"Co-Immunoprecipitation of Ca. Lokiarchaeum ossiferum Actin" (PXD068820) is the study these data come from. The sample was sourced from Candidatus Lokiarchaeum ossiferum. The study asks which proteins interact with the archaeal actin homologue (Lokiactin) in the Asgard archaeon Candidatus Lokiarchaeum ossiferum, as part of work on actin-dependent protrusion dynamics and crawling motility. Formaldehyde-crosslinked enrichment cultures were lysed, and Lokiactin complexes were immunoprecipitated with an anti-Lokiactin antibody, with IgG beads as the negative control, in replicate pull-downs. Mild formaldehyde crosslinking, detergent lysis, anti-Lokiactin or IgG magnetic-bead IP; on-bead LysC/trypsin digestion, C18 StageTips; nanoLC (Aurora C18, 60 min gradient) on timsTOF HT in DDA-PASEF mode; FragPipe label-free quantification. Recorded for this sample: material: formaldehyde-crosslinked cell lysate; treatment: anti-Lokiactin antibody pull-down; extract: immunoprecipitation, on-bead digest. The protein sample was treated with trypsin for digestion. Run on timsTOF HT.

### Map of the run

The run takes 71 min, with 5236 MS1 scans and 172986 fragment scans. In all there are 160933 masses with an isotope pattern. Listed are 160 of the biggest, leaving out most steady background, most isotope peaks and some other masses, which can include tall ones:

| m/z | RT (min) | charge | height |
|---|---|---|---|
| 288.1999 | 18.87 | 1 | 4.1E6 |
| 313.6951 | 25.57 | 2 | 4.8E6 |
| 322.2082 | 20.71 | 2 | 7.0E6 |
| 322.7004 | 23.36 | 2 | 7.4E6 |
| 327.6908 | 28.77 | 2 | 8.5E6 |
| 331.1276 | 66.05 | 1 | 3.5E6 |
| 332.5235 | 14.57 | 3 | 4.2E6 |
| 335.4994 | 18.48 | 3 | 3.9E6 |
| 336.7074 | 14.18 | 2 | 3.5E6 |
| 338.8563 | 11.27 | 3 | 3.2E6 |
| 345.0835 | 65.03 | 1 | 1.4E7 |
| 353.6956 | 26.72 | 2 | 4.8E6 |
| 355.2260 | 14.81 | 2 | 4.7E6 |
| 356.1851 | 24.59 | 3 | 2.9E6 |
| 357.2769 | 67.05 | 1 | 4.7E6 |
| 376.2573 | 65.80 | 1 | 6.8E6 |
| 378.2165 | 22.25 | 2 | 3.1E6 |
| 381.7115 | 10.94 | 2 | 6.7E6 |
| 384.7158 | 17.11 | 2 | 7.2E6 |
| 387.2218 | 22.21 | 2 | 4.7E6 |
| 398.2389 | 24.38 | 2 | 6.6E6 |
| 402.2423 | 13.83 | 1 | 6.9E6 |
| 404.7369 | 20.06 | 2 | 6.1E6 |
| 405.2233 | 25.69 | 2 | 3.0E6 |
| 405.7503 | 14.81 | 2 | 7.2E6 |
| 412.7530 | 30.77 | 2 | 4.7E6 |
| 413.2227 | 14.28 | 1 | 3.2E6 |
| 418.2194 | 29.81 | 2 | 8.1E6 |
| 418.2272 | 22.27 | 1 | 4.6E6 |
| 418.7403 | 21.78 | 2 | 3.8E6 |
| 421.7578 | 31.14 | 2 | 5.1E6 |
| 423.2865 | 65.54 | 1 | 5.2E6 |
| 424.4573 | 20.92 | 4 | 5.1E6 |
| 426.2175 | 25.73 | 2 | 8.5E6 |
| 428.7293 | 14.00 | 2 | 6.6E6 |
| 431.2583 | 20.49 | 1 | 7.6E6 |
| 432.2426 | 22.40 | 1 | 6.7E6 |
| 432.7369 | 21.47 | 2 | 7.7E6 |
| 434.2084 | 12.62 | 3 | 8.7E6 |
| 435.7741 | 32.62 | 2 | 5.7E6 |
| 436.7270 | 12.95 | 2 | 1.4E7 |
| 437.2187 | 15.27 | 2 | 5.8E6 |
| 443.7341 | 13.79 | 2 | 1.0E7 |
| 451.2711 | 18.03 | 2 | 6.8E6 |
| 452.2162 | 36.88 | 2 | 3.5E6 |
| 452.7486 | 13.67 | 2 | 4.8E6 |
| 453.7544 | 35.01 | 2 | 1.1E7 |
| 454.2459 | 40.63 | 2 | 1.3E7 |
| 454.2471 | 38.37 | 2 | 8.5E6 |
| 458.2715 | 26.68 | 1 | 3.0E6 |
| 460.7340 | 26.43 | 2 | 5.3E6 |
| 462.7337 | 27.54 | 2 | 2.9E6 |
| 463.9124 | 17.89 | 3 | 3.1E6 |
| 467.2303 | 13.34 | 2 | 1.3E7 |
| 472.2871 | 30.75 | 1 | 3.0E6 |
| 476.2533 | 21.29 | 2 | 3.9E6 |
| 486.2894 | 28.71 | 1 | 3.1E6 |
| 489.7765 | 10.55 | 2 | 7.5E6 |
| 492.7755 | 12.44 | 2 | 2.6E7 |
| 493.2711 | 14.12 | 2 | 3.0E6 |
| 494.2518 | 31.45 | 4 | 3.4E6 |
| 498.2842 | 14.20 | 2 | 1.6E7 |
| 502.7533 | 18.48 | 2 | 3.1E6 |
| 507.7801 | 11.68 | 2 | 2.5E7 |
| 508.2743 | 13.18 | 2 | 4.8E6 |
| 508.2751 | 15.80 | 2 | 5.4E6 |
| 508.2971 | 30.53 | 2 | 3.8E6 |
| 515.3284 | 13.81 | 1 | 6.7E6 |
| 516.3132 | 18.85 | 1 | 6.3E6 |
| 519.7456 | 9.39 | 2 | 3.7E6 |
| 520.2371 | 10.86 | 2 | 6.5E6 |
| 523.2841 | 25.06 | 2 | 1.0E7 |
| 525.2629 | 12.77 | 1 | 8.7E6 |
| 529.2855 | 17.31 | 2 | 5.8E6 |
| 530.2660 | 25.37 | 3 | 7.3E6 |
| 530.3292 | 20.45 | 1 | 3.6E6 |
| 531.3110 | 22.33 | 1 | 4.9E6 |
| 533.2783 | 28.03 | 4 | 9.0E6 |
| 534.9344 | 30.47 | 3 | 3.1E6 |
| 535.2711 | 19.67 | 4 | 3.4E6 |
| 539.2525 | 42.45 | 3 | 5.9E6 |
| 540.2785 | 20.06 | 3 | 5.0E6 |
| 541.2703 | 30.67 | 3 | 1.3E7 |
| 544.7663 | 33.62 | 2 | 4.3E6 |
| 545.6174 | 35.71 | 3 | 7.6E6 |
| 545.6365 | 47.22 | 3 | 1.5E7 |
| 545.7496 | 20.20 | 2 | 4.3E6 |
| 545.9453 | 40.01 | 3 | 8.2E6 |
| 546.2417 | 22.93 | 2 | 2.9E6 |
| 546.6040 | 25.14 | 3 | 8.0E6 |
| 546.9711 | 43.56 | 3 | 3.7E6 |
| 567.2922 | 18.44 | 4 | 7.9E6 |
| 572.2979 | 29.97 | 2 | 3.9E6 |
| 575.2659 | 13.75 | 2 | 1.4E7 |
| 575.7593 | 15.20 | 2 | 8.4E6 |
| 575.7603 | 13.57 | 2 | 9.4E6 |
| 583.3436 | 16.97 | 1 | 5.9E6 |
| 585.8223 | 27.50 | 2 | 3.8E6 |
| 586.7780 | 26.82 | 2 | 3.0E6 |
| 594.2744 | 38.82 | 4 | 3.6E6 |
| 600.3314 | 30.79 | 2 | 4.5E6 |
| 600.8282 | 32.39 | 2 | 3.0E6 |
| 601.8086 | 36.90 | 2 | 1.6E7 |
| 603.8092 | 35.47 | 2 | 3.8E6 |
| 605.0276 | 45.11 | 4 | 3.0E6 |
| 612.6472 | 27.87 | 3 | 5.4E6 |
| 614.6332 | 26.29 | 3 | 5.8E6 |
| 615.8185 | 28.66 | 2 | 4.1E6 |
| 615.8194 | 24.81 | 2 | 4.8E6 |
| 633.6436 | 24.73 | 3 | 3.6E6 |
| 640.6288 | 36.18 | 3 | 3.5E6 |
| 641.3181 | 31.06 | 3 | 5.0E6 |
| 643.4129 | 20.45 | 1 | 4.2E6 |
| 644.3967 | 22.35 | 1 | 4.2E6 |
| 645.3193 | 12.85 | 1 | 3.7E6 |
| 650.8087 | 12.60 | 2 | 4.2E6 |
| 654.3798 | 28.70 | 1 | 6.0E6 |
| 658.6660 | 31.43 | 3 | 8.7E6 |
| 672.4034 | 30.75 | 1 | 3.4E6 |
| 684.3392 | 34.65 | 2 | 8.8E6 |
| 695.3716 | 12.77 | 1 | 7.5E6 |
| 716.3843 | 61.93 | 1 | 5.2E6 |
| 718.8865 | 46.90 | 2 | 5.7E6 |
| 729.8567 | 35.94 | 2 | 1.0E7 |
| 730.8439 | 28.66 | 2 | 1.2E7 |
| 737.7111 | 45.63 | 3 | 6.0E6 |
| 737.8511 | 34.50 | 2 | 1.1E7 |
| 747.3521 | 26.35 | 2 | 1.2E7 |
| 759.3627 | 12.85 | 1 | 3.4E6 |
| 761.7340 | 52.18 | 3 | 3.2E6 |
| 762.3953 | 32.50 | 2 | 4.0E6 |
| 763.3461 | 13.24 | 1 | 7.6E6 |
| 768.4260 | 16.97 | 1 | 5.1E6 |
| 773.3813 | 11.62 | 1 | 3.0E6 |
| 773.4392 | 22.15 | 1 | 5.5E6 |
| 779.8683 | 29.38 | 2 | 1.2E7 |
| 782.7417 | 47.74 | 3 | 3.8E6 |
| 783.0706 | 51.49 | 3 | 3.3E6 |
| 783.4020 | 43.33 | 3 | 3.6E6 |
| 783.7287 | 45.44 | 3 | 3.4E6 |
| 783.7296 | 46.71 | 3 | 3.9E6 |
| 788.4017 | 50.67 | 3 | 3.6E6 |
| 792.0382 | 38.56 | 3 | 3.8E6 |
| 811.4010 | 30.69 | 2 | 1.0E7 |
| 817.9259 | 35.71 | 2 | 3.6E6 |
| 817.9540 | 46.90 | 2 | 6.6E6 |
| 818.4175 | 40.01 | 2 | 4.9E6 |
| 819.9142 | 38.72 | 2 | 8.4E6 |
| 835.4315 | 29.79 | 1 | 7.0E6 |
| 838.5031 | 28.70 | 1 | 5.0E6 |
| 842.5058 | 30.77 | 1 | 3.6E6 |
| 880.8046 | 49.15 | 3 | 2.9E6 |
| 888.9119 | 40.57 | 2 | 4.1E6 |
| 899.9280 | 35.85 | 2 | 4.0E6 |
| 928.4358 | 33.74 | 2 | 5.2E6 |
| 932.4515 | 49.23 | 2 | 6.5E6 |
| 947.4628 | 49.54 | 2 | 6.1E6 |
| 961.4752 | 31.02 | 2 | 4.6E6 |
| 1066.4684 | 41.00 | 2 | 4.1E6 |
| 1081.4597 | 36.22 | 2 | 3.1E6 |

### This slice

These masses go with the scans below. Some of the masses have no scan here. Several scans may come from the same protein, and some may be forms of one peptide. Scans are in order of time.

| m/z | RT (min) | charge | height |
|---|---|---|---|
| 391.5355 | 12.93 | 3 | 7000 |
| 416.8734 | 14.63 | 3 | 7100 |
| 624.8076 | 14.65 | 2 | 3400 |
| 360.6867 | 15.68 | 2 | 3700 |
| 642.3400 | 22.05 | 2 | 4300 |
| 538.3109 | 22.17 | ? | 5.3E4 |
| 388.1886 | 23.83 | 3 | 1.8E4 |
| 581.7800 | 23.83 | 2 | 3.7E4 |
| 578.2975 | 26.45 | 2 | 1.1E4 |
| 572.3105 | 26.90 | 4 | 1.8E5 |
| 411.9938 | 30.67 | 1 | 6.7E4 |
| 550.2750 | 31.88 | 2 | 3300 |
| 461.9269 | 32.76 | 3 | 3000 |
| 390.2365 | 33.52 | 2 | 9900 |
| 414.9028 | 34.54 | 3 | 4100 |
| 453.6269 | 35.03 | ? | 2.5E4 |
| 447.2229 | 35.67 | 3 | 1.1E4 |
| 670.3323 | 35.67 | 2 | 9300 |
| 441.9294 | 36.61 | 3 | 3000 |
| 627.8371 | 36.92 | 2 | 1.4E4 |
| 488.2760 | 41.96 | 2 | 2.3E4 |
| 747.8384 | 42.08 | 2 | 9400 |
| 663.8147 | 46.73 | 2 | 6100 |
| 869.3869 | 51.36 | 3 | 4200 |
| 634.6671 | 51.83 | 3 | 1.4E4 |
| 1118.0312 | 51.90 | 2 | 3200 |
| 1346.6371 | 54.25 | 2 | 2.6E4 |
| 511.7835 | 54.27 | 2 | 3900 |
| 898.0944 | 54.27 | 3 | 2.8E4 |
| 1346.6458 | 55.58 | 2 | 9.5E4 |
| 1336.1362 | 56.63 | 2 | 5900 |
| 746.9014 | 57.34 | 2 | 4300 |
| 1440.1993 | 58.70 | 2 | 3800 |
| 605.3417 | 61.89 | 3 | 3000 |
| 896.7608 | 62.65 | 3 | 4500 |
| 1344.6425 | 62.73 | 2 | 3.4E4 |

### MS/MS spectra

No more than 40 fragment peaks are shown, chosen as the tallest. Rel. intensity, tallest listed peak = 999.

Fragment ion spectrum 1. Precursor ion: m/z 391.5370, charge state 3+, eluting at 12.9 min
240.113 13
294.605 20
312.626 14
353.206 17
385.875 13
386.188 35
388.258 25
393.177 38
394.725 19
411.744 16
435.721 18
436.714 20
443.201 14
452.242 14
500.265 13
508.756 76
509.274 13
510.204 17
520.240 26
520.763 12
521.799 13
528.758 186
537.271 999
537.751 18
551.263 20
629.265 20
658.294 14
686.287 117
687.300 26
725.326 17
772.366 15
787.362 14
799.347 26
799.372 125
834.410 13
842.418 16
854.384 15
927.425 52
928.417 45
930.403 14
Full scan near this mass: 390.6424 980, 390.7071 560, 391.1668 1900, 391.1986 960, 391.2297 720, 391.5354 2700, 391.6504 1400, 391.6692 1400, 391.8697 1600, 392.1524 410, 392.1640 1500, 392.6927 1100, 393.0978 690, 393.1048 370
Peptide candidates:
1. VGNDRNELQK (0.75)
2. something unlisted (0.25)
From: Uncharacterized protein (NEF87_004556, A0ABY6I0C3), if the peptide is right
Peak identities:
| m/z | ion |
|---|---|
| 388.258 | y3 |
| 508.756 | y8^2+ |
| 537.271 | y9^2+ |
| 393.177 | b7^2+ |
| 500.265 | y4-17 |
| 528.758 | y9-17^2+ |
| 443.201 | internal GNDR |

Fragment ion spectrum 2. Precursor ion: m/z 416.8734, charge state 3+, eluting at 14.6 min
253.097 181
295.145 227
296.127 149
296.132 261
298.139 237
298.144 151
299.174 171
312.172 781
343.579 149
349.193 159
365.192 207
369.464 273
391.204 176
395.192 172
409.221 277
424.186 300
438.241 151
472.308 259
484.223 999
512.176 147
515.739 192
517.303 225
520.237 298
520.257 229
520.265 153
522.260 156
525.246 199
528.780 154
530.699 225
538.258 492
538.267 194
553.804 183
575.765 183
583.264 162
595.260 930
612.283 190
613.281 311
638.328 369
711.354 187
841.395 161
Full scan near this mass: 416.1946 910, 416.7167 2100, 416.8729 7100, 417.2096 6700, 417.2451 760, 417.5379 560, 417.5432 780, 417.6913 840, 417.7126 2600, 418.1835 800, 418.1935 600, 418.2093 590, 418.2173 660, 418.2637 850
Peptide candidates:
1. GHTIEVQGDHR (0.99)
From: Protein translation factor SUI1 (NEF87_004695, A0ABY6HYB3)
Peak identities:
| m/z | ion |
|---|---|
| 312.172 | y2 |
| 484.223 | y4 |
| 612.283 | y5 |
| 711.354 | y6 |
| 296.132 | b3 |
| 409.221 | b4 |
| 538.258 | b5 |
| 295.145 | y2-17 |
| 595.260 | y5-17 |
| 391.204 | b4-18 |
| 520.257 | b5-18 |

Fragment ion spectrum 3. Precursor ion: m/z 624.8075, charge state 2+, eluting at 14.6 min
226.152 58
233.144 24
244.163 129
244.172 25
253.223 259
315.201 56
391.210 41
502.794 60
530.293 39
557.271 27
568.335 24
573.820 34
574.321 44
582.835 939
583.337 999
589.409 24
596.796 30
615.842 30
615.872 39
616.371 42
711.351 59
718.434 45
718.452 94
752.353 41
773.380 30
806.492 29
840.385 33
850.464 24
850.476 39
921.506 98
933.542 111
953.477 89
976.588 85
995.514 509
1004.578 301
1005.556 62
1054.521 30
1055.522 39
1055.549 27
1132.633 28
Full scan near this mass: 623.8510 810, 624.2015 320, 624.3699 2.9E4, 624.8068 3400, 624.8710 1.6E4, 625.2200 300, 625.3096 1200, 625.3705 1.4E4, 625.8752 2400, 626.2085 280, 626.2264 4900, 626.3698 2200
Peptide candidates:
1. GHTIEVQGDHR (0.90)
From: Protein translation factor SUI1 (NEF87_004695, A0ABY6HYB3)
Peak identities:
| m/z | ion |
|---|---|
| 711.351 | y6 |
| 840.385 | y7 |
| 953.477 | y8 |
| 1054.521 | y9 |
| 391.210 | b4-18 |
| 1055.522 | y9 13C |

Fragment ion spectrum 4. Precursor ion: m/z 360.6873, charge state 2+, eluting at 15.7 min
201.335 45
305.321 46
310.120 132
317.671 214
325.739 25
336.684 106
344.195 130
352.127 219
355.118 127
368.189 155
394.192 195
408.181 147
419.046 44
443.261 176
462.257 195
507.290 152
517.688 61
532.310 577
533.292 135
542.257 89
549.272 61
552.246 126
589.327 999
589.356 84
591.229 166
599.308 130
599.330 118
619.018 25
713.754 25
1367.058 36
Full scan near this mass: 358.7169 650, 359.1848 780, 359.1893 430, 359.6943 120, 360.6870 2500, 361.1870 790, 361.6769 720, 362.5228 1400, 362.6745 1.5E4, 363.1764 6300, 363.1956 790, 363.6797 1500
Peptide candidates:
1. MGNISAK (0.85)
2. something unlisted (0.15)
From: Uncharacterized protein (NEF87_004556, A0ABY6I0C3)
Peak identities:
| m/z | ion |
|---|---|
| 532.310 | y5 |
| 589.327 | y6 |

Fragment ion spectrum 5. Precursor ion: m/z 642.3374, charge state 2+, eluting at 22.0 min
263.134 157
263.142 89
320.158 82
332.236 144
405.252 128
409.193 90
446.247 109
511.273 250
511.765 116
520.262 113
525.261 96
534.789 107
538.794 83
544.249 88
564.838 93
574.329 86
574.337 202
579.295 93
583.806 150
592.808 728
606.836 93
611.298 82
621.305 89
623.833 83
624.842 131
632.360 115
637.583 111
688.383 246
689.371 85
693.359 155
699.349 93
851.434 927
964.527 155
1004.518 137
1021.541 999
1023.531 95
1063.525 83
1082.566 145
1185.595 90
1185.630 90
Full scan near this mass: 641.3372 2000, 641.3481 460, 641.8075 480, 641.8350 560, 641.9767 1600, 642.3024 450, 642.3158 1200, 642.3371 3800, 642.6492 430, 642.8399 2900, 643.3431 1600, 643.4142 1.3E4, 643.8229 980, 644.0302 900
Peptide candidates:
1. VYGIYNNQGKK (0.99)
From: Uncharacterized protein (NEF87_004556, A0ABY6I0C3)
Peak identities:
| m/z | ion |
|---|---|
| 332.236 | y3 |
| 574.329 | y5 |
| 688.383 | y6 |
| 851.434 | y7 |
| 964.527 | y8 |
| 1021.541 | y9 |
| 511.273 | y9^2+ |
| 592.808 | y10^2+ |
| 263.142 | b2 |
| 320.158 | b3 |
| 1004.518 | y9-17 |

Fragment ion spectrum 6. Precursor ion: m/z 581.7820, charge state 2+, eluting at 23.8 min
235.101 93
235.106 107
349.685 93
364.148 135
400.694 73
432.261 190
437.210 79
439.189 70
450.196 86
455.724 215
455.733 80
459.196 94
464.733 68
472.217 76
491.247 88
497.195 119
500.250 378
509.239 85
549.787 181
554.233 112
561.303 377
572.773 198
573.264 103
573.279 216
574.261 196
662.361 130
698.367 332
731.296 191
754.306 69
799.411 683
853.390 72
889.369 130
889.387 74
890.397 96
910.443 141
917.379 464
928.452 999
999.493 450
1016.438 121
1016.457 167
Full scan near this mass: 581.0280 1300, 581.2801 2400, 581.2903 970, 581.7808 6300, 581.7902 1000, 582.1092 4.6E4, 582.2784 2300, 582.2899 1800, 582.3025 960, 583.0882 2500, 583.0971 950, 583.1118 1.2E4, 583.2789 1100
Peptide candidates:
1. YAETHEWVK (0.99)
From: Probable glycine cleavage system H protein (gcvH, A0ABY6HRU6)
Peak identities:
| m/z | ion |
|---|---|
| 432.261 | y3 |
| 561.303 | y4 |
| 698.367 | y5 |
| 349.685 | y5^2+ |
| 799.411 | y6 |
| 928.452 | y7 |
| 464.733 | y7^2+ |
| 999.493 | y8 |
| 500.250 | y8^2+ |
| 235.106 | b2 |
| 364.148 | b3 |
| 731.296 | b6 |
| 917.379 | b7 |
| 459.196 | b7^2+ |
| 1016.438 | b8 |
| 910.443 | y7-18 |
| 455.724 | y7-18^2+ |
| 491.247 | y8-18^2+ |
| 450.196 | b7-18^2+ |
| 889.387 | a7 |
| 572.773 | prec-18^2+ |
| 573.264 | prec-17^2+ |
| 554.233 | internal THEW |
| 573.279 | prec-18^2+ 13C |

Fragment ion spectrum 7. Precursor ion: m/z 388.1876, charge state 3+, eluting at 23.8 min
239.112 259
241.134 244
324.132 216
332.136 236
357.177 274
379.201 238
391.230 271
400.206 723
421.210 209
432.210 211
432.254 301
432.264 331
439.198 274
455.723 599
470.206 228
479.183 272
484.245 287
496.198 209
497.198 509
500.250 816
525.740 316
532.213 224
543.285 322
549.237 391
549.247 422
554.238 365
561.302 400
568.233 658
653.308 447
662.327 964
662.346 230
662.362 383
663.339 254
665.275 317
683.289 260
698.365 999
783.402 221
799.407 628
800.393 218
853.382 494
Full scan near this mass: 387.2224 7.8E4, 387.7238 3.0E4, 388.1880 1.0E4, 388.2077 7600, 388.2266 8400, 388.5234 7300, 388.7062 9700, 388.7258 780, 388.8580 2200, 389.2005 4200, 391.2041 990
Same neutral mass as scan 6, at another charge and at about the same time. The peaks in common include scan 6's y3, y4, y5, y6 and y8^2+.
Peptide candidates:
1. YAETHEWVK (0.99)
From: Probable glycine cleavage system H protein (gcvH, A0ABY6HRU6)
Peak identities:
| m/z | ion |
|---|---|
| 432.264 | y3 |
| 561.302 | y4 |
| 698.365 | y5 |
| 799.407 | y6 |
| 400.206 | y6^2+ |
| 500.250 | y8^2+ |
| 543.285 | y4-18 |
| 455.723 | y7-18^2+ |
| 497.198 | internal ETHE |
| 554.238 | internal THEW |

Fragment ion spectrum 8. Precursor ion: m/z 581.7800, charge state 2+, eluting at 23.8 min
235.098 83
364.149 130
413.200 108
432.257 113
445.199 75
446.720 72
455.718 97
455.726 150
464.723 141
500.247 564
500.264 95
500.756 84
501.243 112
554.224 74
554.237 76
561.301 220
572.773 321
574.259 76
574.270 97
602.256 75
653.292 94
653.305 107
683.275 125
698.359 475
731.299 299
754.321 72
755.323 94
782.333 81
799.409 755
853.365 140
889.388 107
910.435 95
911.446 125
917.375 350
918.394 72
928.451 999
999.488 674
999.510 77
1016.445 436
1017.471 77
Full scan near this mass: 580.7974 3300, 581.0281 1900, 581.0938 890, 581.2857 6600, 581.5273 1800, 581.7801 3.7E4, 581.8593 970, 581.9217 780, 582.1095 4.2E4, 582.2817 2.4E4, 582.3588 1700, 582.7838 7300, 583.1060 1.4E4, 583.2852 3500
Same precursor as scan 6 and at about the same time. Recurring here: scan 6's y3, y4, y5, y6, y7, y7^2+, y8 and y8^2+.
Peptide candidates:
1. YAETHEWVK (0.99)
From: Probable glycine cleavage system H protein (gcvH, A0ABY6HRU6)
Peak identities:
| m/z | ion |
|---|---|
| 432.257 | y3 |
| 561.301 | y4 |
| 698.359 | y5 |
| 799.409 | y6 |
| 928.451 | y7 |
| 464.723 | y7^2+ |
| 999.488 | y8 |
| 500.247 | y8^2+ |
| 364.149 | b3 |
| 602.256 | b5 |
| 731.299 | b6 |
| 917.375 | b7 |
| 1016.445 | b8 |
| 910.435 | y7-18 |
| 455.726 | y7-18^2+ |
| 574.259 | a5 |
| 572.773 | prec-18^2+ |
| 554.237 | internal THEW |

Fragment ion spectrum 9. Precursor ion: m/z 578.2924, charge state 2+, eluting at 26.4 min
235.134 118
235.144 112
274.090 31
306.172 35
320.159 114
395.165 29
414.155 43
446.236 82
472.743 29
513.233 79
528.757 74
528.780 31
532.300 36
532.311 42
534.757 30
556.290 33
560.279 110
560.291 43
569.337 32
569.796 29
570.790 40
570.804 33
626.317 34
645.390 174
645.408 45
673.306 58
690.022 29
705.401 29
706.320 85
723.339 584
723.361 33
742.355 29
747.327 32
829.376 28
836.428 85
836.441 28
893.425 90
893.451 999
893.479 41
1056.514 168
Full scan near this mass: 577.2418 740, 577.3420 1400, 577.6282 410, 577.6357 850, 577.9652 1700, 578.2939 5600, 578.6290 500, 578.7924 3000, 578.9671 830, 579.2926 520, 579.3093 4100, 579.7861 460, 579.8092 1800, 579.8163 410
Against scan 5, this peptide measures about 128.09 Da lighter. The peaks in common include scan 5's b3. Moved by the same mass: scan 5's y5 to 446.236 (y4 here), y6 to 560.279 (y5 here), y7 to 723.339 (y6 here), y8 to 836.428 (y7 here), y9 to 893.451 (y8 here).
Peptide candidates:
1. VYGIYNNQGK (0.99)
From: Uncharacterized protein (NEF87_004556, A0ABY6I0C3)
Peak identities:
| m/z | ion |
|---|---|
| 446.236 | y4 |
| 560.279 | y5 |
| 723.339 | y6 |
| 836.428 | y7 |
| 893.451 | y8 |
| 1056.514 | y9 |
| 528.757 | y9^2+ |
| 320.159 | b3 |
| 706.320 | y6-17 |
| 235.144 | a2 |

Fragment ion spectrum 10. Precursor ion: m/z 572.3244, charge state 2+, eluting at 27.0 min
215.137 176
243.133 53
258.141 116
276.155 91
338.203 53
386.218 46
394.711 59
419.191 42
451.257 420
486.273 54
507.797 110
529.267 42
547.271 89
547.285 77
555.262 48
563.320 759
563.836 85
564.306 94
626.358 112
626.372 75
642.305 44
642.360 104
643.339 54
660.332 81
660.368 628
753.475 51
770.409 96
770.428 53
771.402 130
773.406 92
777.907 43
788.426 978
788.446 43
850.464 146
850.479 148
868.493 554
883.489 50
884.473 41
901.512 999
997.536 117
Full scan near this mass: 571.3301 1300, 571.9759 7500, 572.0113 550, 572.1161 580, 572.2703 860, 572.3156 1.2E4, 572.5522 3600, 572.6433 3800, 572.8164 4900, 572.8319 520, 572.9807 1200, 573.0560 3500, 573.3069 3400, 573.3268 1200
Peptide candidates:
1. EIIQIRDEK (0.99)
From: Uncharacterized protein (NEF87_004556, A0ABY6I0C3)
Peak identities:
| m/z | ion |
|---|---|
| 276.155 | y2 |
| 547.285 | y4 |
| 660.368 | y5 |
| 788.426 | y6 |
| 394.711 | y6^2+ |
| 901.512 | y7 |
| 451.257 | y7^2+ |
| 507.797 | y8^2+ |
| 243.133 | b2 |
| 753.475 | b6 |
| 868.493 | b7 |
| 997.536 | b8 |
| 258.141 | y2-18 |
| 529.267 | y4-18 |
| 642.360 | y5-18 |
| 643.339 | y5-17 |
| 770.409 | y6-18 |
| 771.402 | y6-17 |
| 883.489 | y7-18 |
| 884.473 | y7-17 |
| 338.203 | b3-18 |
| 850.479 | b7-18 |
| 215.137 | a2 |
| 563.320 | prec-18^2+ |

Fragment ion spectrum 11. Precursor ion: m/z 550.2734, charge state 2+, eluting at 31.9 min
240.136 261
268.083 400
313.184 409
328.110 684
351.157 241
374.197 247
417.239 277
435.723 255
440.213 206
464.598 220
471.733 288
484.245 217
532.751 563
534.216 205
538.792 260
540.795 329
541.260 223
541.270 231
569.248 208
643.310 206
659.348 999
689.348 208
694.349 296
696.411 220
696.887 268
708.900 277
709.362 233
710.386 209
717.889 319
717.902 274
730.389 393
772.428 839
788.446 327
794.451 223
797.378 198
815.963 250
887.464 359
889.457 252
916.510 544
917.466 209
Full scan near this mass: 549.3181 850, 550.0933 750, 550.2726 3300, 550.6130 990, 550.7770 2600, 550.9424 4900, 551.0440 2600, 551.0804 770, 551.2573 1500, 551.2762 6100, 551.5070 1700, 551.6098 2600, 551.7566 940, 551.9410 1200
Peptide candidates:
1. DPDLQNLER (0.99)
From: Uncharacterized protein (NEF87_004556, A0ABY6I0C3)
Peak identities:
| m/z | ion |
|---|---|
| 417.239 | y3 |
| 659.348 | y5 |
| 772.428 | y6 |
| 887.464 | y7 |
| 328.110 | b3 |
| 569.248 | b5 |
| 435.723 | y7-17^2+ |
| 484.245 | y8-17^2+ |
| 541.260 | a5 |
| 541.270 | prec-18^2+ |

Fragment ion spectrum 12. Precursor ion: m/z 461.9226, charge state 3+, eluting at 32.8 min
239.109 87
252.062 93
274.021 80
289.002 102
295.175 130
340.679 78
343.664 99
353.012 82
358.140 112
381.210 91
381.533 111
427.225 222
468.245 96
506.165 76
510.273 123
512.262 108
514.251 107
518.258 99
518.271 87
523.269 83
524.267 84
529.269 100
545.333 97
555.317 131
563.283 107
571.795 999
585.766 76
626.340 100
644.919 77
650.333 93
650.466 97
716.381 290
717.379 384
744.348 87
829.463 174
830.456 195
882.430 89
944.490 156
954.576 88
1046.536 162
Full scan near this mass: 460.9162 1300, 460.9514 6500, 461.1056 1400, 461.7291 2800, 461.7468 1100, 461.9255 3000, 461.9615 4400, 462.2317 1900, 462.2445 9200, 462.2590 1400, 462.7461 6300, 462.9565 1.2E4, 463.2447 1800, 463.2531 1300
Peptide candidates:
1. KIPTDLPTHFSK (0.99)
From: 3',5'-cyclic adenosine monophosphate phosphodiesterase CpdA (NEF87_001014, A0ABY6HQI3)
Peak identities:
| m/z | ion |
|---|---|
| 381.210 | y3 |
| 518.271 | y4 |
| 716.381 | y6 |
| 829.463 | y7 |
| 944.490 | y8 |
| 523.269 | y9^2+ |
| 571.795 | y10^2+ |
| 381.533 | y10^3+ |
| 555.317 | b5 |
| 563.283 | y10-17^2+ |

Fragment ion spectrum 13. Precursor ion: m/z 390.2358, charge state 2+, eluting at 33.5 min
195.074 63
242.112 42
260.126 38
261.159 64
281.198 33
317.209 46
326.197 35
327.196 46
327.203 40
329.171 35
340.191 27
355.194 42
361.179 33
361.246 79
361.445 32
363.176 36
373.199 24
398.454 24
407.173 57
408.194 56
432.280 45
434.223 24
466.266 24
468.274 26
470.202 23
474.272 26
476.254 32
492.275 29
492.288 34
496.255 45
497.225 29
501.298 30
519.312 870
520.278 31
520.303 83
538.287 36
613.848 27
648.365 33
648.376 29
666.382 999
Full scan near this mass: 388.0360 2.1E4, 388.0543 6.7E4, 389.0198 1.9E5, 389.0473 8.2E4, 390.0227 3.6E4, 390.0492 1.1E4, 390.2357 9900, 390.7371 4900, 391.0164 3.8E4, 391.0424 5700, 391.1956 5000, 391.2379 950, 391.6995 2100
Peptide candidates:
1. LFSATLK (0.98)
From: Large ribosomal subunit protein uL18 (rpl18, A0ABY6HXU5)
Peak identities:
| m/z | ion |
|---|---|
| 361.246 | y3 |
| 432.280 | y4 |
| 519.312 | y5 |
| 666.382 | y6 |
| 261.159 | b2 |
| 520.278 | b5 |
| 501.298 | y5-18 |
| 648.376 | y6-18 |
| 242.112 | internal SAT-18 |
| 260.126 | internal SAT |

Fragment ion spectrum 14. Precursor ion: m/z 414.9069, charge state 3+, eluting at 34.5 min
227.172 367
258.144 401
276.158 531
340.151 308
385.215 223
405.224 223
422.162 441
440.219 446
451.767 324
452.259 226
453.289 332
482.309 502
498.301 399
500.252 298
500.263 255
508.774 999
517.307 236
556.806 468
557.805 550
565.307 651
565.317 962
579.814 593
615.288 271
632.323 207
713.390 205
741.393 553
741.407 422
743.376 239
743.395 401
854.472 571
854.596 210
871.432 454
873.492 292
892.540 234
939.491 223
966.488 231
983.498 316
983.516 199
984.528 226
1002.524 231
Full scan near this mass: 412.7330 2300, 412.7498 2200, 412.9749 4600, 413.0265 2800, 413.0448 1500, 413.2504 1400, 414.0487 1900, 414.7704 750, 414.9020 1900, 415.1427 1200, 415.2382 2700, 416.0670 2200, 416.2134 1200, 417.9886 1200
Peptide candidates:
1. ILDRLDQIEK (0.99)
From: Uncharacterized protein (NEF87_003055, A0ABY6HTC5)
Peak identities:
| m/z | ion |
|---|---|
| 276.158 | y2 |
| 517.307 | y4 |
| 632.323 | y5 |
| 508.774 | y8^2+ |
| 565.317 | y9^2+ |
| 227.172 | b2 |
| 498.301 | b4 |
| 854.472 | b7 |
| 258.144 | y2-18 |
| 500.263 | y4-17 |
| 615.288 | y5-17 |
| 556.806 | y9-17^2+ |

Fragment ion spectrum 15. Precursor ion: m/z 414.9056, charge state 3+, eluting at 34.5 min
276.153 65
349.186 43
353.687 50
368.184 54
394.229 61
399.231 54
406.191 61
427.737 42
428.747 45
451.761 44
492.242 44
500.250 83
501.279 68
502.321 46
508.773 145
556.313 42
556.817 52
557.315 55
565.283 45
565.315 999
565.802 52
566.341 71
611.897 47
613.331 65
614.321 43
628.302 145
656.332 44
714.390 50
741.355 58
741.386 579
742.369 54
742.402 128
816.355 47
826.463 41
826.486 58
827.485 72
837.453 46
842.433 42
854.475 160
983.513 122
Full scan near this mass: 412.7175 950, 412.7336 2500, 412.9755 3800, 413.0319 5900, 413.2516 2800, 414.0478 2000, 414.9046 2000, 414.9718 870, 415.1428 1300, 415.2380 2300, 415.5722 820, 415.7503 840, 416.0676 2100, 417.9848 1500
Same precursor as scan 14 and at about the same time. Recurring here: that scan's b7, y2, y8^2+ and y9^2+.
Peptide candidates:
1. ILDRLDQIEK (0.90)
From: Uncharacterized protein (NEF87_003055, A0ABY6HTC5)
Peak identities:
| m/z | ion |
|---|---|
| 276.153 | y2 |
| 508.773 | y8^2+ |
| 565.315 | y9^2+ |
| 854.475 | b7 |
| 427.737 | b7^2+ |
| 614.321 | y5-18 |
| 556.313 | y9-18^2+ |
| 837.453 | b7-17 |
| 500.250 | internal DRLD |
| 556.817 | y9-18^2+ 13C |
| 557.315 | y9-18^2+ 13C2 |

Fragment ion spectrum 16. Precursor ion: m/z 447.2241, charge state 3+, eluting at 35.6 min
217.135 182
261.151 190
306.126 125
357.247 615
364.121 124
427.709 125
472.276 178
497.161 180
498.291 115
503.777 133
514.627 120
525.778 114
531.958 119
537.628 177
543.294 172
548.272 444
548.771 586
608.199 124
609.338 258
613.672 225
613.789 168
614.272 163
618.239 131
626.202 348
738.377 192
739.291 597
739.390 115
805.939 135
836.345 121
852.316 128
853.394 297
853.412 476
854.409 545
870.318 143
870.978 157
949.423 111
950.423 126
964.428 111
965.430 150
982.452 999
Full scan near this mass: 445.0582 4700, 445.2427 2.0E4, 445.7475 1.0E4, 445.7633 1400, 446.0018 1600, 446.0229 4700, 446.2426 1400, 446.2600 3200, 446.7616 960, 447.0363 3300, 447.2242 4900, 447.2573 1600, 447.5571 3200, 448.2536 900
Peptide candidates:
1. LMLEDEHDPLK (0.99)
From: Uncharacterized protein (NEF87_004556, A0ABY6I0C3)
Peak identities:
| m/z | ion |
|---|---|
| 357.247 | y3 |
| 472.276 | y4 |
| 609.338 | y5 |
| 738.377 | y6 |
| 853.412 | y7 |
| 982.452 | y8 |
| 548.272 | y9^2+ |
| 613.789 | y10^2+ |
| 964.428 | y8-18 |
| 965.430 | y8-17 |
| 217.135 | a2 |
| 497.161 | internal DEHD |
| 548.771 | y9^2+ 13C |

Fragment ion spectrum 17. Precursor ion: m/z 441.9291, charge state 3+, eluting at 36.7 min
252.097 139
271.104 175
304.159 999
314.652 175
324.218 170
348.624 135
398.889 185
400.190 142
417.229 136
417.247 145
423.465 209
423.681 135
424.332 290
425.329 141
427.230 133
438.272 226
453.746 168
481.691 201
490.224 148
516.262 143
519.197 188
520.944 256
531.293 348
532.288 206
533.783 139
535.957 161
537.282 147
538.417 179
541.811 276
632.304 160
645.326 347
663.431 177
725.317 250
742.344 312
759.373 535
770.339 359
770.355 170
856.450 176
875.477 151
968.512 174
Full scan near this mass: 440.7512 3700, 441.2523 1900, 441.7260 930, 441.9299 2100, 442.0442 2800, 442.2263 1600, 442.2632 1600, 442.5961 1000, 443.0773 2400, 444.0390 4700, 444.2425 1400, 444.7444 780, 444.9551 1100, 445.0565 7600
Peptide candidates:
1. KIPLLNNNIER (0.99)
From: Uncharacterized protein (NEF87_004556, A0ABY6I0C3)
Peak identities:
| m/z | ion |
|---|---|
| 304.159 | y2 |
| 417.247 | y3 |
| 531.293 | y4 |
| 645.326 | y5 |
| 759.373 | y6 |
| 541.811 | y9^2+ |
| 314.652 | y5-17^2+ |
| 742.344 | y6-17 |
| 968.512 | y8-17 |
| 438.272 | internal PLLN |

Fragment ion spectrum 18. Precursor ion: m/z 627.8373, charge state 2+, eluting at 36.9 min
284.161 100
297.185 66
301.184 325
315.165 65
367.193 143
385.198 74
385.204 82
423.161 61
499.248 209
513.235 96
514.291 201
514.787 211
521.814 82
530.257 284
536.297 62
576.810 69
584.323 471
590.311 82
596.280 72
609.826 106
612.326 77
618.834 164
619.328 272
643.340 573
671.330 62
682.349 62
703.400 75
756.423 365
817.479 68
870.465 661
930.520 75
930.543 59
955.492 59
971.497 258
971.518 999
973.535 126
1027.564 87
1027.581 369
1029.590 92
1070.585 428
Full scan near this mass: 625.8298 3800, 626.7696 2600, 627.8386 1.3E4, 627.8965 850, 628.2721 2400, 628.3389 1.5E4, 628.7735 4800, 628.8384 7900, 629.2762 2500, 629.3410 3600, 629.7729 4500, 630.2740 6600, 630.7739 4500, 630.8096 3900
Peptide candidates:
1. SPVTNIINDGPK (0.99)
From: Uncharacterized protein (NEF87_004556, A0ABY6I0C3)
Peak identities:
| m/z | ion |
|---|---|
| 301.184 | y3 |
| 530.257 | y5 |
| 643.340 | y6 |
| 756.423 | y7 |
| 870.465 | y8 |
| 971.518 | y9 |
| 1070.585 | y10 |
| 584.323 | y11^2+ |
| 284.161 | b3 |
| 385.204 | b4 |
| 499.248 | b5 |
| 612.326 | b6 |
| 513.235 | y5-17 |
| 367.193 | b4-18 |
| 618.834 | prec-18^2+ |
| 619.328 | prec-17^2+ |
| 315.165 | internal VTN |

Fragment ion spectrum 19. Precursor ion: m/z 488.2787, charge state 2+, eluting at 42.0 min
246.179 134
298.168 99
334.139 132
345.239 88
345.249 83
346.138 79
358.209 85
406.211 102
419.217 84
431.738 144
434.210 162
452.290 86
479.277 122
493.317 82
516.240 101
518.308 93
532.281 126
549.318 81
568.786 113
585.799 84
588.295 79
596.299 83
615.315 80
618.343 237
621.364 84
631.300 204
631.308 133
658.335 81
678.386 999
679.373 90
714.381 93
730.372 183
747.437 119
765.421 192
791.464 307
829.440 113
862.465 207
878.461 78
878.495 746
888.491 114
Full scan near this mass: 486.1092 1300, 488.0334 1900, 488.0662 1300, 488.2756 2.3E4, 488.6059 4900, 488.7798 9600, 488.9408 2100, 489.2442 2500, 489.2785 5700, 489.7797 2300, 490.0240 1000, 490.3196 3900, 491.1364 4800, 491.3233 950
Peptide candidates:
1. PSIGEFVVK (0.99)
From: Uncharacterized protein (NEF87_003055, A0ABY6HTC5)
Peak identities:
| m/z | ion |
|---|---|
| 246.179 | y2 |
| 345.249 | y3 |
| 621.364 | y5 |
| 678.386 | y6 |
| 791.464 | y7 |
| 878.495 | y8 |
| 631.308 | b6 |
| 730.372 | b7 |
| 829.440 | b8 |
| 479.277 | prec-18^2+ |
| 334.139 | internal GEF |

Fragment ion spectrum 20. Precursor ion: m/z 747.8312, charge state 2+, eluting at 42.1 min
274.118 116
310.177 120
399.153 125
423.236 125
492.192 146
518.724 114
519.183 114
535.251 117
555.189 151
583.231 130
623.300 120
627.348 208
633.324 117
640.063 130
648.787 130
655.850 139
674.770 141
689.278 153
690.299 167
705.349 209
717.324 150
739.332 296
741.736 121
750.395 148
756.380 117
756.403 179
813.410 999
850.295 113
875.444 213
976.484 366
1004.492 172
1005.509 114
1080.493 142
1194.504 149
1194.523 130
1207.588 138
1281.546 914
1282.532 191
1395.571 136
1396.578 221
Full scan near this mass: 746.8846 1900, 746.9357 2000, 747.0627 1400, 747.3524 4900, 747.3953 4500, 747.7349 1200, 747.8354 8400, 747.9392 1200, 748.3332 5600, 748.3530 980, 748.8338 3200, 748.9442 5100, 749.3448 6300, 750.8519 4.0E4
Peptide candidates:
1. VNSDCYGEGFLYK (0.99)
From: Probable glycine cleavage system H protein (gcvH, A0ABY6HRU6)
Peak identities:
| m/z | ion |
|---|---|
| 310.177 | y2 |
| 627.348 | y5 |
| 756.403 | y6 |
| 813.410 | y7 |
| 976.484 | y8 |
| 1194.504 | y10 |
| 1281.546 | y11 |
| 1395.571 | y12 |
| 519.183 | b5 |
| 399.153 | b4-17 |
| 850.295 | b8-18 |
| 739.332 | prec-17^2+ |
| 1396.578 | y12 13C |

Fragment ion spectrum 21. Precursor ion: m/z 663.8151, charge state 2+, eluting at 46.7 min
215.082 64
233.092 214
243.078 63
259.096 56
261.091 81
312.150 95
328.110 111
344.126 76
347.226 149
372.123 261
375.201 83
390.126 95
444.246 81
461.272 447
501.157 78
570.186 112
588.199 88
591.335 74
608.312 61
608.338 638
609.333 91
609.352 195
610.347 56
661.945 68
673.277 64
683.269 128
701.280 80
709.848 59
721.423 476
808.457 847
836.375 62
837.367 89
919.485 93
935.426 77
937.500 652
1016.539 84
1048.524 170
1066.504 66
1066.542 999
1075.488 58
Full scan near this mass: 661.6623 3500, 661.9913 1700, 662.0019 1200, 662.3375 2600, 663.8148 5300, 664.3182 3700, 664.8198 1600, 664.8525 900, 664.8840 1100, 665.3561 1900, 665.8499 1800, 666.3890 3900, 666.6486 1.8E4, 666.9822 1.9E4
Peptide candidates:
1. EMEESLFNLSK (0.99)
From: Uncharacterized protein (NEF87_004556, A0ABY6I0C3)
Peak identities:
| m/z | ion |
|---|---|
| 347.226 | y3 |
| 461.272 | y4 |
| 608.338 | y5 |
| 721.423 | y6 |
| 808.457 | y7 |
| 937.500 | y8 |
| 1066.542 | y9 |
| 261.091 | b2 |
| 444.246 | y4-17 |
| 919.485 | y8-18 |
| 1048.524 | y9-18 |
| 243.078 | b2-18 |
| 372.123 | b3-18 |
| 588.199 | b5-18 |
| 701.280 | b6-18 |
| 233.092 | a2 |
| 375.201 | internal LFN |

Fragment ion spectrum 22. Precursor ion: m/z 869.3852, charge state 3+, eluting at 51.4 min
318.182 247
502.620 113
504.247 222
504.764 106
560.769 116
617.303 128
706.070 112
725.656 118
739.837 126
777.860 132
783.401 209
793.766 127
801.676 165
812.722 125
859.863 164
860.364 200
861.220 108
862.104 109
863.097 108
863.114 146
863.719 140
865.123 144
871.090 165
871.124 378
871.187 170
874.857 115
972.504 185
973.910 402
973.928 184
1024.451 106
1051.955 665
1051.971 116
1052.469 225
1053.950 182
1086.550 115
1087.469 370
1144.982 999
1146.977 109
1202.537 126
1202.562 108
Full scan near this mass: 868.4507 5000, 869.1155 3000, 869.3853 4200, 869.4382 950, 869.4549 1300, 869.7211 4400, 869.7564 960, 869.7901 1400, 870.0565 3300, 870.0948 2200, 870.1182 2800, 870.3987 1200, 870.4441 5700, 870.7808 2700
Peptide candidates:
1. GFIDAGVEVPHGEEWFSENSEDR (0.60)
2. something unlisted (0.40)
From: Large ribosomal subunit protein uL18 (rpl18, A0ABY6HXU5), if the peptide is right
Peak identities:
| m/z | ion |
|---|---|
| 859.863 | y14^2+ |
| 973.910 | y16^2+ |
| 1051.955 | y18^2+ |
| 1087.469 | y19^2+ |
| 1144.982 | y20^2+ |
| 318.182 | b3 |
| 504.247 | b5 |
| 863.719 | prec-17^3+ |
| 860.364 | y14^2+ 13C |

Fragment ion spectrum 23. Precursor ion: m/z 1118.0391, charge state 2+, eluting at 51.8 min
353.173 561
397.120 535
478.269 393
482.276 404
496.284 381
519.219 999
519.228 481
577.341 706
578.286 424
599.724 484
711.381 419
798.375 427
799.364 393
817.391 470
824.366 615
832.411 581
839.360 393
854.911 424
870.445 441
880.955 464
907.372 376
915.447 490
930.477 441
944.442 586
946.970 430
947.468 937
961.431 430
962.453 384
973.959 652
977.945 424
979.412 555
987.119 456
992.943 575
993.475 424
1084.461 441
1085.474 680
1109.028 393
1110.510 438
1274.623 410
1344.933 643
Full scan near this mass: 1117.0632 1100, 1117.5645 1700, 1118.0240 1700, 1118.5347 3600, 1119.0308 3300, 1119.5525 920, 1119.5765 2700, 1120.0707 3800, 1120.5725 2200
Peptide candidates:
1. AFANDPSIVMLDEPTGDLDSK (0.60)
2. something unlisted (0.40)
From: Vitamin B12 import ATP-binding protein BtuD (NEF87_004160, A0ABY6HWG8), if the peptide is right
Peak identities:
| m/z | ion |
|---|---|
| 832.411 | y8 |
| 961.431 | y9 |
| 519.219 | b5 |
| 915.447 | b9 |
| 1274.623 | b12 |
| 798.375 | b8-18 |
| 799.364 | b8-17 |
| 1109.028 | prec-18^2+ |

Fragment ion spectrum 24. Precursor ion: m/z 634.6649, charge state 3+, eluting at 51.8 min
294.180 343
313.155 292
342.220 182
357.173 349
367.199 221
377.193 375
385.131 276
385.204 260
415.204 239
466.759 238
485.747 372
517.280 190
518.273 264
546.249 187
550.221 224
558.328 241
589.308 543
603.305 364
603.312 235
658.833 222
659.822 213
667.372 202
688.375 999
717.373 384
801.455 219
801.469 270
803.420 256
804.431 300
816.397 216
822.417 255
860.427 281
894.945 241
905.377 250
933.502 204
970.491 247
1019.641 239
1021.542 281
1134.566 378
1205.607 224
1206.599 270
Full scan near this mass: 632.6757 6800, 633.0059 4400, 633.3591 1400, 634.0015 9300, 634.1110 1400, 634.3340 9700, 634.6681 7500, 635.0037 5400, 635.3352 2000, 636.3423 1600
Peptide candidates:
1. LAGDIVQADSMIVASHFK (0.99)
From: Ion-translocating oxidoreductase complex subunit B (NEF87_002302, A0ABY6HT22)
Peak identities:
| m/z | ion |
|---|---|
| 294.180 | y2 |
| 518.273 | y4 |
| 589.308 | y5 |
| 688.375 | y6 |
| 801.469 | y7 |
| 466.759 | y8^2+ |
| 1134.566 | y10 |
| 1205.607 | y11 |
| 603.305 | y11^2+ |
| 894.945 | y17^2+ |
| 357.173 | b4 |
| 970.491 | b10 |
| 822.417 | y15-17^2+ |

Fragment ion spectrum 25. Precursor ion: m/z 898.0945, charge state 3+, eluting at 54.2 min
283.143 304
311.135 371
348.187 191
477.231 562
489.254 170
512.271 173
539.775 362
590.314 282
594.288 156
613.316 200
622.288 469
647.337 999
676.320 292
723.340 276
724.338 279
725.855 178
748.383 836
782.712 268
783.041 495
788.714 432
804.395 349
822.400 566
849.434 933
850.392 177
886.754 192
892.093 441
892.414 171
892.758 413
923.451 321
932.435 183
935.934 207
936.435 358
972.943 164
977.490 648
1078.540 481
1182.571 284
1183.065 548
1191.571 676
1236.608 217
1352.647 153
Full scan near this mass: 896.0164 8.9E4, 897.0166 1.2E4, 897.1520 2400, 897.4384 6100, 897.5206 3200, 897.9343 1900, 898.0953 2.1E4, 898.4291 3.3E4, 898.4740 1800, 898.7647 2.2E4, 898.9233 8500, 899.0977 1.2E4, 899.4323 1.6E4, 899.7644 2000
Peptide candidates:
1. YFPDVTVTW[+3.9949]EVDGTTQTTGIENSK (0.85)
2. something unlisted (0.15)
Peak identities:
| m/z | ion |
|---|---|
| 348.187 | y3 |
| 477.231 | y4 |
| 590.314 | y5 |
| 647.337 | y6 |
| 748.383 | y7 |
| 849.434 | y8 |
| 977.490 | y9 |
| 489.254 | y9^2+ |
| 1078.540 | y10 |
| 539.775 | y10^2+ |
| 1236.608 | y12 |
| 676.320 | y13^2+ |
| 725.855 | y14^2+ |
| 935.934 | y17^2+ |
| 1191.571 | y22^2+ |
| 311.135 | b2 |
| 622.288 | b5 |
| 723.340 | b6 |
| 822.400 | b7 |
| 923.451 | b8 |
| 1182.571 | y22-18^2+ |
| 1183.065 | y22-17^2+ |
| 804.395 | b7-18 |
| 283.143 | a2 |
| 892.093 | prec-18^3+ |
| 892.414 | prec-17^3+ |
| 512.271 | internal PDVTV |
| 613.316 | internal PDVTVT |
| 936.435 | y17^2+ 13C |

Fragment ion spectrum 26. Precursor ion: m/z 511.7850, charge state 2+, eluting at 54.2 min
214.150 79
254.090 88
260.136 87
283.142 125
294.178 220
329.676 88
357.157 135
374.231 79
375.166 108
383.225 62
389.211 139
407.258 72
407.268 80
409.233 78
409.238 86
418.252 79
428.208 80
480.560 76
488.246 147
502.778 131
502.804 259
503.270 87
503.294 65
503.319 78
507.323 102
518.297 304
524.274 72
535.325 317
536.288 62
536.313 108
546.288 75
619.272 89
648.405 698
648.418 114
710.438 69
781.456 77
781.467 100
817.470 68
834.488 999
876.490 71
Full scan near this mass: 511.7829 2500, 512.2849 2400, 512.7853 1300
Peptide candidates:
1. STWIQLFK (0.99)
From: C2H2-type domain-containing protein (NEF87_004810, A0ABY6HYD7)
Peak identities:
| m/z | ion |
|---|---|
| 294.178 | y2 |
| 407.268 | y3 |
| 535.325 | y4 |
| 648.405 | y5 |
| 834.488 | y6 |
| 375.166 | b3 |
| 488.246 | b4 |
| 518.297 | y4-17 |
| 817.470 | y6-17 |
| 409.233 | y6-17^2+ |
| 357.157 | b3-18 |
| 502.778 | prec-18^2+ |
| 503.270 | prec-17^2+ |

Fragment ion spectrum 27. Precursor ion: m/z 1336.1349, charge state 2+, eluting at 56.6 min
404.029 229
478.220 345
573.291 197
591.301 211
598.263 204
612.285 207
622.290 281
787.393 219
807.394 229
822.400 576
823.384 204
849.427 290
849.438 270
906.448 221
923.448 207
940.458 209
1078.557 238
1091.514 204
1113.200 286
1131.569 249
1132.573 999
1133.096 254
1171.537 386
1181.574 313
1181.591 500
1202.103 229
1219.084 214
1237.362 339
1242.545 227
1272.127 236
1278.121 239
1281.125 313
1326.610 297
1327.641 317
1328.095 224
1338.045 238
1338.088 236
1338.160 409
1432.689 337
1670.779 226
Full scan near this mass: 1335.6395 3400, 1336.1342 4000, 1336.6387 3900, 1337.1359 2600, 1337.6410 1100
Peptide candidates: no reliable match

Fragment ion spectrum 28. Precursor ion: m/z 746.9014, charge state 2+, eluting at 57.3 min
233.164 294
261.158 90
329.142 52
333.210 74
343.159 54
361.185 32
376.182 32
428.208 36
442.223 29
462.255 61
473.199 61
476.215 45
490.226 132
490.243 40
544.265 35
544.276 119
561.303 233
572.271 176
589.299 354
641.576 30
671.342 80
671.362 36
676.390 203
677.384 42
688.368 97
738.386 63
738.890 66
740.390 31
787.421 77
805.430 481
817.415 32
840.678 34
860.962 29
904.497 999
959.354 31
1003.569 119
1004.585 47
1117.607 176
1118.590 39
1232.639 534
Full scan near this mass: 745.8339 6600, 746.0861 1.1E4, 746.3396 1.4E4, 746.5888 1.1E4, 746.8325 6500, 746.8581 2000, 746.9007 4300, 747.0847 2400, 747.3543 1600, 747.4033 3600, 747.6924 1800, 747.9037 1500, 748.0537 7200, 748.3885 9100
Peptide candidates:
1. FIDNVVETLESVK (0.99)
From: Uncharacterized protein (NEF87_004556, A0ABY6I0C3)
Peak identities:
| m/z | ion |
|---|---|
| 333.210 | y3 |
| 462.255 | y4 |
| 676.390 | y6 |
| 805.430 | y7 |
| 904.497 | y8 |
| 1003.569 | y9 |
| 1117.607 | y10 |
| 1232.639 | y11 |
| 261.158 | b2 |
| 376.182 | b3 |
| 490.226 | b4 |
| 589.299 | b5 |
| 688.368 | b6 |
| 817.415 | b7 |
| 787.421 | y7-18 |
| 473.199 | b4-17 |
| 572.271 | b5-17 |
| 671.342 | b6-17 |
| 233.164 | a2 |
| 561.303 | a5 |
| 738.386 | prec-17^2+ |
| 343.159 | internal IDN |
| 738.890 | prec-17^2+ 13C |

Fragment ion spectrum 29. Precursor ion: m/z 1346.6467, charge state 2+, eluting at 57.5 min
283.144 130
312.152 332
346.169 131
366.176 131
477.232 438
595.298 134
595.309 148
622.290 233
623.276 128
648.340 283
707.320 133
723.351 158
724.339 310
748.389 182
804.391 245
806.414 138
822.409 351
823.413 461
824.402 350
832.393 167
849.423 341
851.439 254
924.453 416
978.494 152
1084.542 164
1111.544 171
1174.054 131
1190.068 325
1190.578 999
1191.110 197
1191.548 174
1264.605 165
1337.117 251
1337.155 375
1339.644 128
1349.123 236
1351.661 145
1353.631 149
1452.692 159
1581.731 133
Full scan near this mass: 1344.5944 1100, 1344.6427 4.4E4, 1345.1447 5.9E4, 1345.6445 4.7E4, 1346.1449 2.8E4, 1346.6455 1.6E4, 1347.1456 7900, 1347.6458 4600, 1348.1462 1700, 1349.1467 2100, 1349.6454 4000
Peptide candidates:
1. YFPDVTVTW[+3.9949]EVDGTTQTTGIENSK (0.35)
2. something unlisted (0.65)
Peak identities:
| m/z | ion |
|---|---|
| 477.232 | y4 |
| 748.389 | y7 |
| 849.423 | y8 |
| 622.290 | b5 |
| 822.409 | b7 |
| 832.393 | y8-17 |
| 804.391 | b7-18 |
| 283.144 | a2 |

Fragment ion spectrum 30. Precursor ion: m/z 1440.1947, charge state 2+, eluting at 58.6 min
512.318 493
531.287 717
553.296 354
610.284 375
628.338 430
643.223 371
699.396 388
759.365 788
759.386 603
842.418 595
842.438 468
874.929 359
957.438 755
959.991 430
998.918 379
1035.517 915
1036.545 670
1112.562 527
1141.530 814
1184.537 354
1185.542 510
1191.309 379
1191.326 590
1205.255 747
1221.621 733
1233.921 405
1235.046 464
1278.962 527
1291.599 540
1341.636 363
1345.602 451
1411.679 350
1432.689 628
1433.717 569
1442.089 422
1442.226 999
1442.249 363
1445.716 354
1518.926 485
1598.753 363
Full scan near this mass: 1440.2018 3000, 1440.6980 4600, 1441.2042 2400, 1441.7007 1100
Peptide candidates:
1. VVVDVSQDDPEVQFTWYINNEQVR (0.50)
2. something unlisted (0.50)
Peak identities:
| m/z | ion |
|---|---|
| 531.287 | y4 |
| 759.365 | y6 |
| 1035.517 | y8 |
| 1221.621 | y9 |
| 1184.537 | y19^2+ |
| 1291.599 | y21^2+ |
| 512.318 | b5 |
| 842.418 | b8 |
| 957.438 | b9 |

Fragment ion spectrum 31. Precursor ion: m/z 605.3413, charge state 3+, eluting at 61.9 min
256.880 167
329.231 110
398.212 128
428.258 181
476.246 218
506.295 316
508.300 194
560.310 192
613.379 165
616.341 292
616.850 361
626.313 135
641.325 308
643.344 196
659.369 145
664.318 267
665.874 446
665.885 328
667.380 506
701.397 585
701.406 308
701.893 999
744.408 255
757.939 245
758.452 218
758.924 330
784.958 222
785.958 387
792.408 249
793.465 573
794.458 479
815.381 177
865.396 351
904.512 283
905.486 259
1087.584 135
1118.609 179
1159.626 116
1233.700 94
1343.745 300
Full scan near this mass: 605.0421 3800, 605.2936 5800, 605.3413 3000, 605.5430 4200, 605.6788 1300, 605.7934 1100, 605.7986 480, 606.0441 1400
Peptide candidates:
1. EVALAVISQIFNREPK (0.90)
From: C2H2-type domain-containing protein (NEF87_004810, A0ABY6HYD7)
Peak identities:
| m/z | ion |
|---|---|
| 643.344 | y5 |
| 1118.609 | y9 |
| 616.341 | y10^2+ |
| 665.874 | y11^2+ |
| 701.397 | y12^2+ |
| 757.939 | y13^2+ |
| 793.465 | y14^2+ |
| 784.958 | y14-17^2+ |
| 701.893 | y12^2+ 13C |

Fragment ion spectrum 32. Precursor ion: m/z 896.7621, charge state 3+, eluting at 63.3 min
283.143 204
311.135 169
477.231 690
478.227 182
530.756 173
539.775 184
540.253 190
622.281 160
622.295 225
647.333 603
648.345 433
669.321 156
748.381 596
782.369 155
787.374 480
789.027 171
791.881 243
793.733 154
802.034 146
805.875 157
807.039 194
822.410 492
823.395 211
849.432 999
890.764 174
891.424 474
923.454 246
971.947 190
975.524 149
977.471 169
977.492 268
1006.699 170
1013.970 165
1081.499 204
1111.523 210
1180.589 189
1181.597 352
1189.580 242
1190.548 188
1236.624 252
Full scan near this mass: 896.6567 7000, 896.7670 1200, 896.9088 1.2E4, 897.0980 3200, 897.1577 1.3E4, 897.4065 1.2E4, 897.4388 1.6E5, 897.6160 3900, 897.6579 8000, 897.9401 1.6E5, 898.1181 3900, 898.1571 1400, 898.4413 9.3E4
Against scan 25, this peptide measures about 4.00 Da lighter. Recurring here: scan 25's b8, y4, y6, y7, y8, y9, y10^2+ and y12. Moved by the same mass, divided by the ion's charge: scan 25's y22^2+ to 1189.580.
Peptide candidates:
1. YFPDVTVTWEVDGTTQTTGIENSK (0.90)
Peak identities:
| m/z | ion |
|---|---|
| 477.231 | y4 |
| 647.333 | y6 |
| 748.381 | y7 |
| 849.432 | y8 |
| 977.492 | y9 |
| 539.775 | y10^2+ |
| 1236.624 | y12 |
| 1189.580 | y22^2+ |
| 311.135 | b2 |
| 622.281 | b5 |
| 822.410 | b7 |
| 923.454 | b8 |
| 1180.589 | y22-18^2+ |
| 283.143 | a2 |
| 890.764 | prec-18^3+ |

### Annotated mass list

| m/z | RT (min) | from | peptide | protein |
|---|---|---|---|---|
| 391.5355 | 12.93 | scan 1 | VGNDRNELQK (uncertain) | Uncharacterized protein (A0ABY6I0C3), if the peptide is right |
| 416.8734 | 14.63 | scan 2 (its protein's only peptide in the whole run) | GHTIEVQGDHR | Protein translation factor SUI1 (A0ABY6HYB3) (rests on one peptide) |
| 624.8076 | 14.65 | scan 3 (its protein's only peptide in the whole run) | GHTIEVQGDHR | Protein translation factor SUI1 (A0ABY6HYB3) (rests on one peptide) |
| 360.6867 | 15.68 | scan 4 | MGNISAK | Uncharacterized protein (A0ABY6I0C3) |
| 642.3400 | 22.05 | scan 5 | VYGIYNNQGKK | Uncharacterized protein (A0ABY6I0C3) |
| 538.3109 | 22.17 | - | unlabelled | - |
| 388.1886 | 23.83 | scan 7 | YAETHEWVK | gcvH |
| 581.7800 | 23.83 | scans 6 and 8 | YAETHEWVK | gcvH |
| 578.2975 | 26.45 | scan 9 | VYGIYNNQGK | Uncharacterized protein (A0ABY6I0C3) |
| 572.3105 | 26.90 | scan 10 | EIIQIRDEK | Uncharacterized protein (A0ABY6I0C3) |
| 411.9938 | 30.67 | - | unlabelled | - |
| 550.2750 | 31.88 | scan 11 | DPDLQNLER | Uncharacterized protein (A0ABY6I0C3) |
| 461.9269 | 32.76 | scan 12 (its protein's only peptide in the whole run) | KIPTDLPTHFSK | 3',5'-cyclic adenosine monophosphate phosphodiesterase CpdA (A0ABY6HQI3) (rests on one peptide) |
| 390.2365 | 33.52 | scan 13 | LFSATLK | rpl18 |
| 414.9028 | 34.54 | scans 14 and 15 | ILDRLDQIEK | Uncharacterized protein (A0ABY6HTC5) |
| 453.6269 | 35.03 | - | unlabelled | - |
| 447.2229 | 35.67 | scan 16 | LMLEDEHDPLK | Uncharacterized protein (A0ABY6I0C3) |
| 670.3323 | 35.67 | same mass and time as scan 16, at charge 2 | LMLEDEHDPLK | Uncharacterized protein (A0ABY6I0C3) |
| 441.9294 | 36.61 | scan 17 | KIPLLNNNIER | Uncharacterized protein (A0ABY6I0C3) |
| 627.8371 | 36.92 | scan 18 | SPVTNIINDGPK | Uncharacterized protein (A0ABY6I0C3) |
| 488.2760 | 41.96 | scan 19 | PSIGEFVVK | Uncharacterized protein (A0ABY6HTC5) |
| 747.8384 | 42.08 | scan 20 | VNSDCYGEGFLYK | gcvH |
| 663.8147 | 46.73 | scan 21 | EMEESLFNLSK | Uncharacterized protein (A0ABY6I0C3) |
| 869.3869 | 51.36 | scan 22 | GFIDAGVEVPHGEEWFSENSEDR (uncertain) | rpl18, if the peptide is right |
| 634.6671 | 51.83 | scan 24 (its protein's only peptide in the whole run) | LAGDIVQADSMIVASHFK | Ion-translocating oxidoreductase complex subunit B (A0ABY6HT22) (rests on one peptide) |
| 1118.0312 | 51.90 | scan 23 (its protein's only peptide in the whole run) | AFANDPSIVMLDEPTGDLDSK (uncertain) | Vitamin B12 import ATP-binding protein BtuD (A0ABY6HWG8), if the peptide is right (rests on one peptide) |
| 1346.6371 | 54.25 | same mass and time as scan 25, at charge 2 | YFPDVTVTW[+3.9949]EVDGTTQTTGIENSK | - |
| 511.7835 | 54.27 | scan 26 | STWIQLFK | C2H2-type domain-containing protein (A0ABY6HYD7) |
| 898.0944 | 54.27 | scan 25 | YFPDVTVTW[+3.9949]EVDGTTQTTGIENSK | - |
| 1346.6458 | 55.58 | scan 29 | YFPDVTVTW[+3.9949]EVDGTTQTTGIENSK (only a guess) | - |
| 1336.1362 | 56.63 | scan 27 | unlabelled | - |
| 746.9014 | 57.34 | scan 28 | FIDNVVETLESVK | Uncharacterized protein (A0ABY6I0C3) |
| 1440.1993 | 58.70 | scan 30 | VVVDVSQDDPEVQFTWYINNEQVR (only a guess) | - |
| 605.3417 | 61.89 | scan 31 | EVALAVISQIFNREPK | C2H2-type domain-containing protein (A0ABY6HYD7) |
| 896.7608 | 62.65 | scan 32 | YFPDVTVTWEVDGTTQTTGIENSK | - |
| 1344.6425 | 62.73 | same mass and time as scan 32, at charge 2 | YFPDVTVTWEVDGTTQTTGIENSK | - |

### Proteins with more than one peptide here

- Scans 4, 5, 9, 10, 11, 16, 17, 18, 21 and 28: 10 peptides of Uncharacterized protein (NEF87_004556, A0ABY6I0C3). These scans cover residues 73-85, 108-118, 141-147, 168-178, 202-221, 271-282, 295-305 and 333-341 of its 419 residues. Scan 1 may belong here too.
- Scans 6, 7, 8 and 20: 2 peptides of Probable glycine cleavage system H protein (gcvH, A0ABY6HRU6). These scans cover residues 10-18 and 91-103 of its 125 residues.
- Scans 14, 15 and 19: 2 peptides of Uncharacterized protein (NEF87_003055, A0ABY6HTC5). These scans cover residues 2-20 of its 39 residues.
- Scans 26 and 31: 2 peptides of C2H2-type domain-containing protein (NEF87_004810, A0ABY6HYD7). These scans cover residues 35-42 and 52-67 of its 79 residues.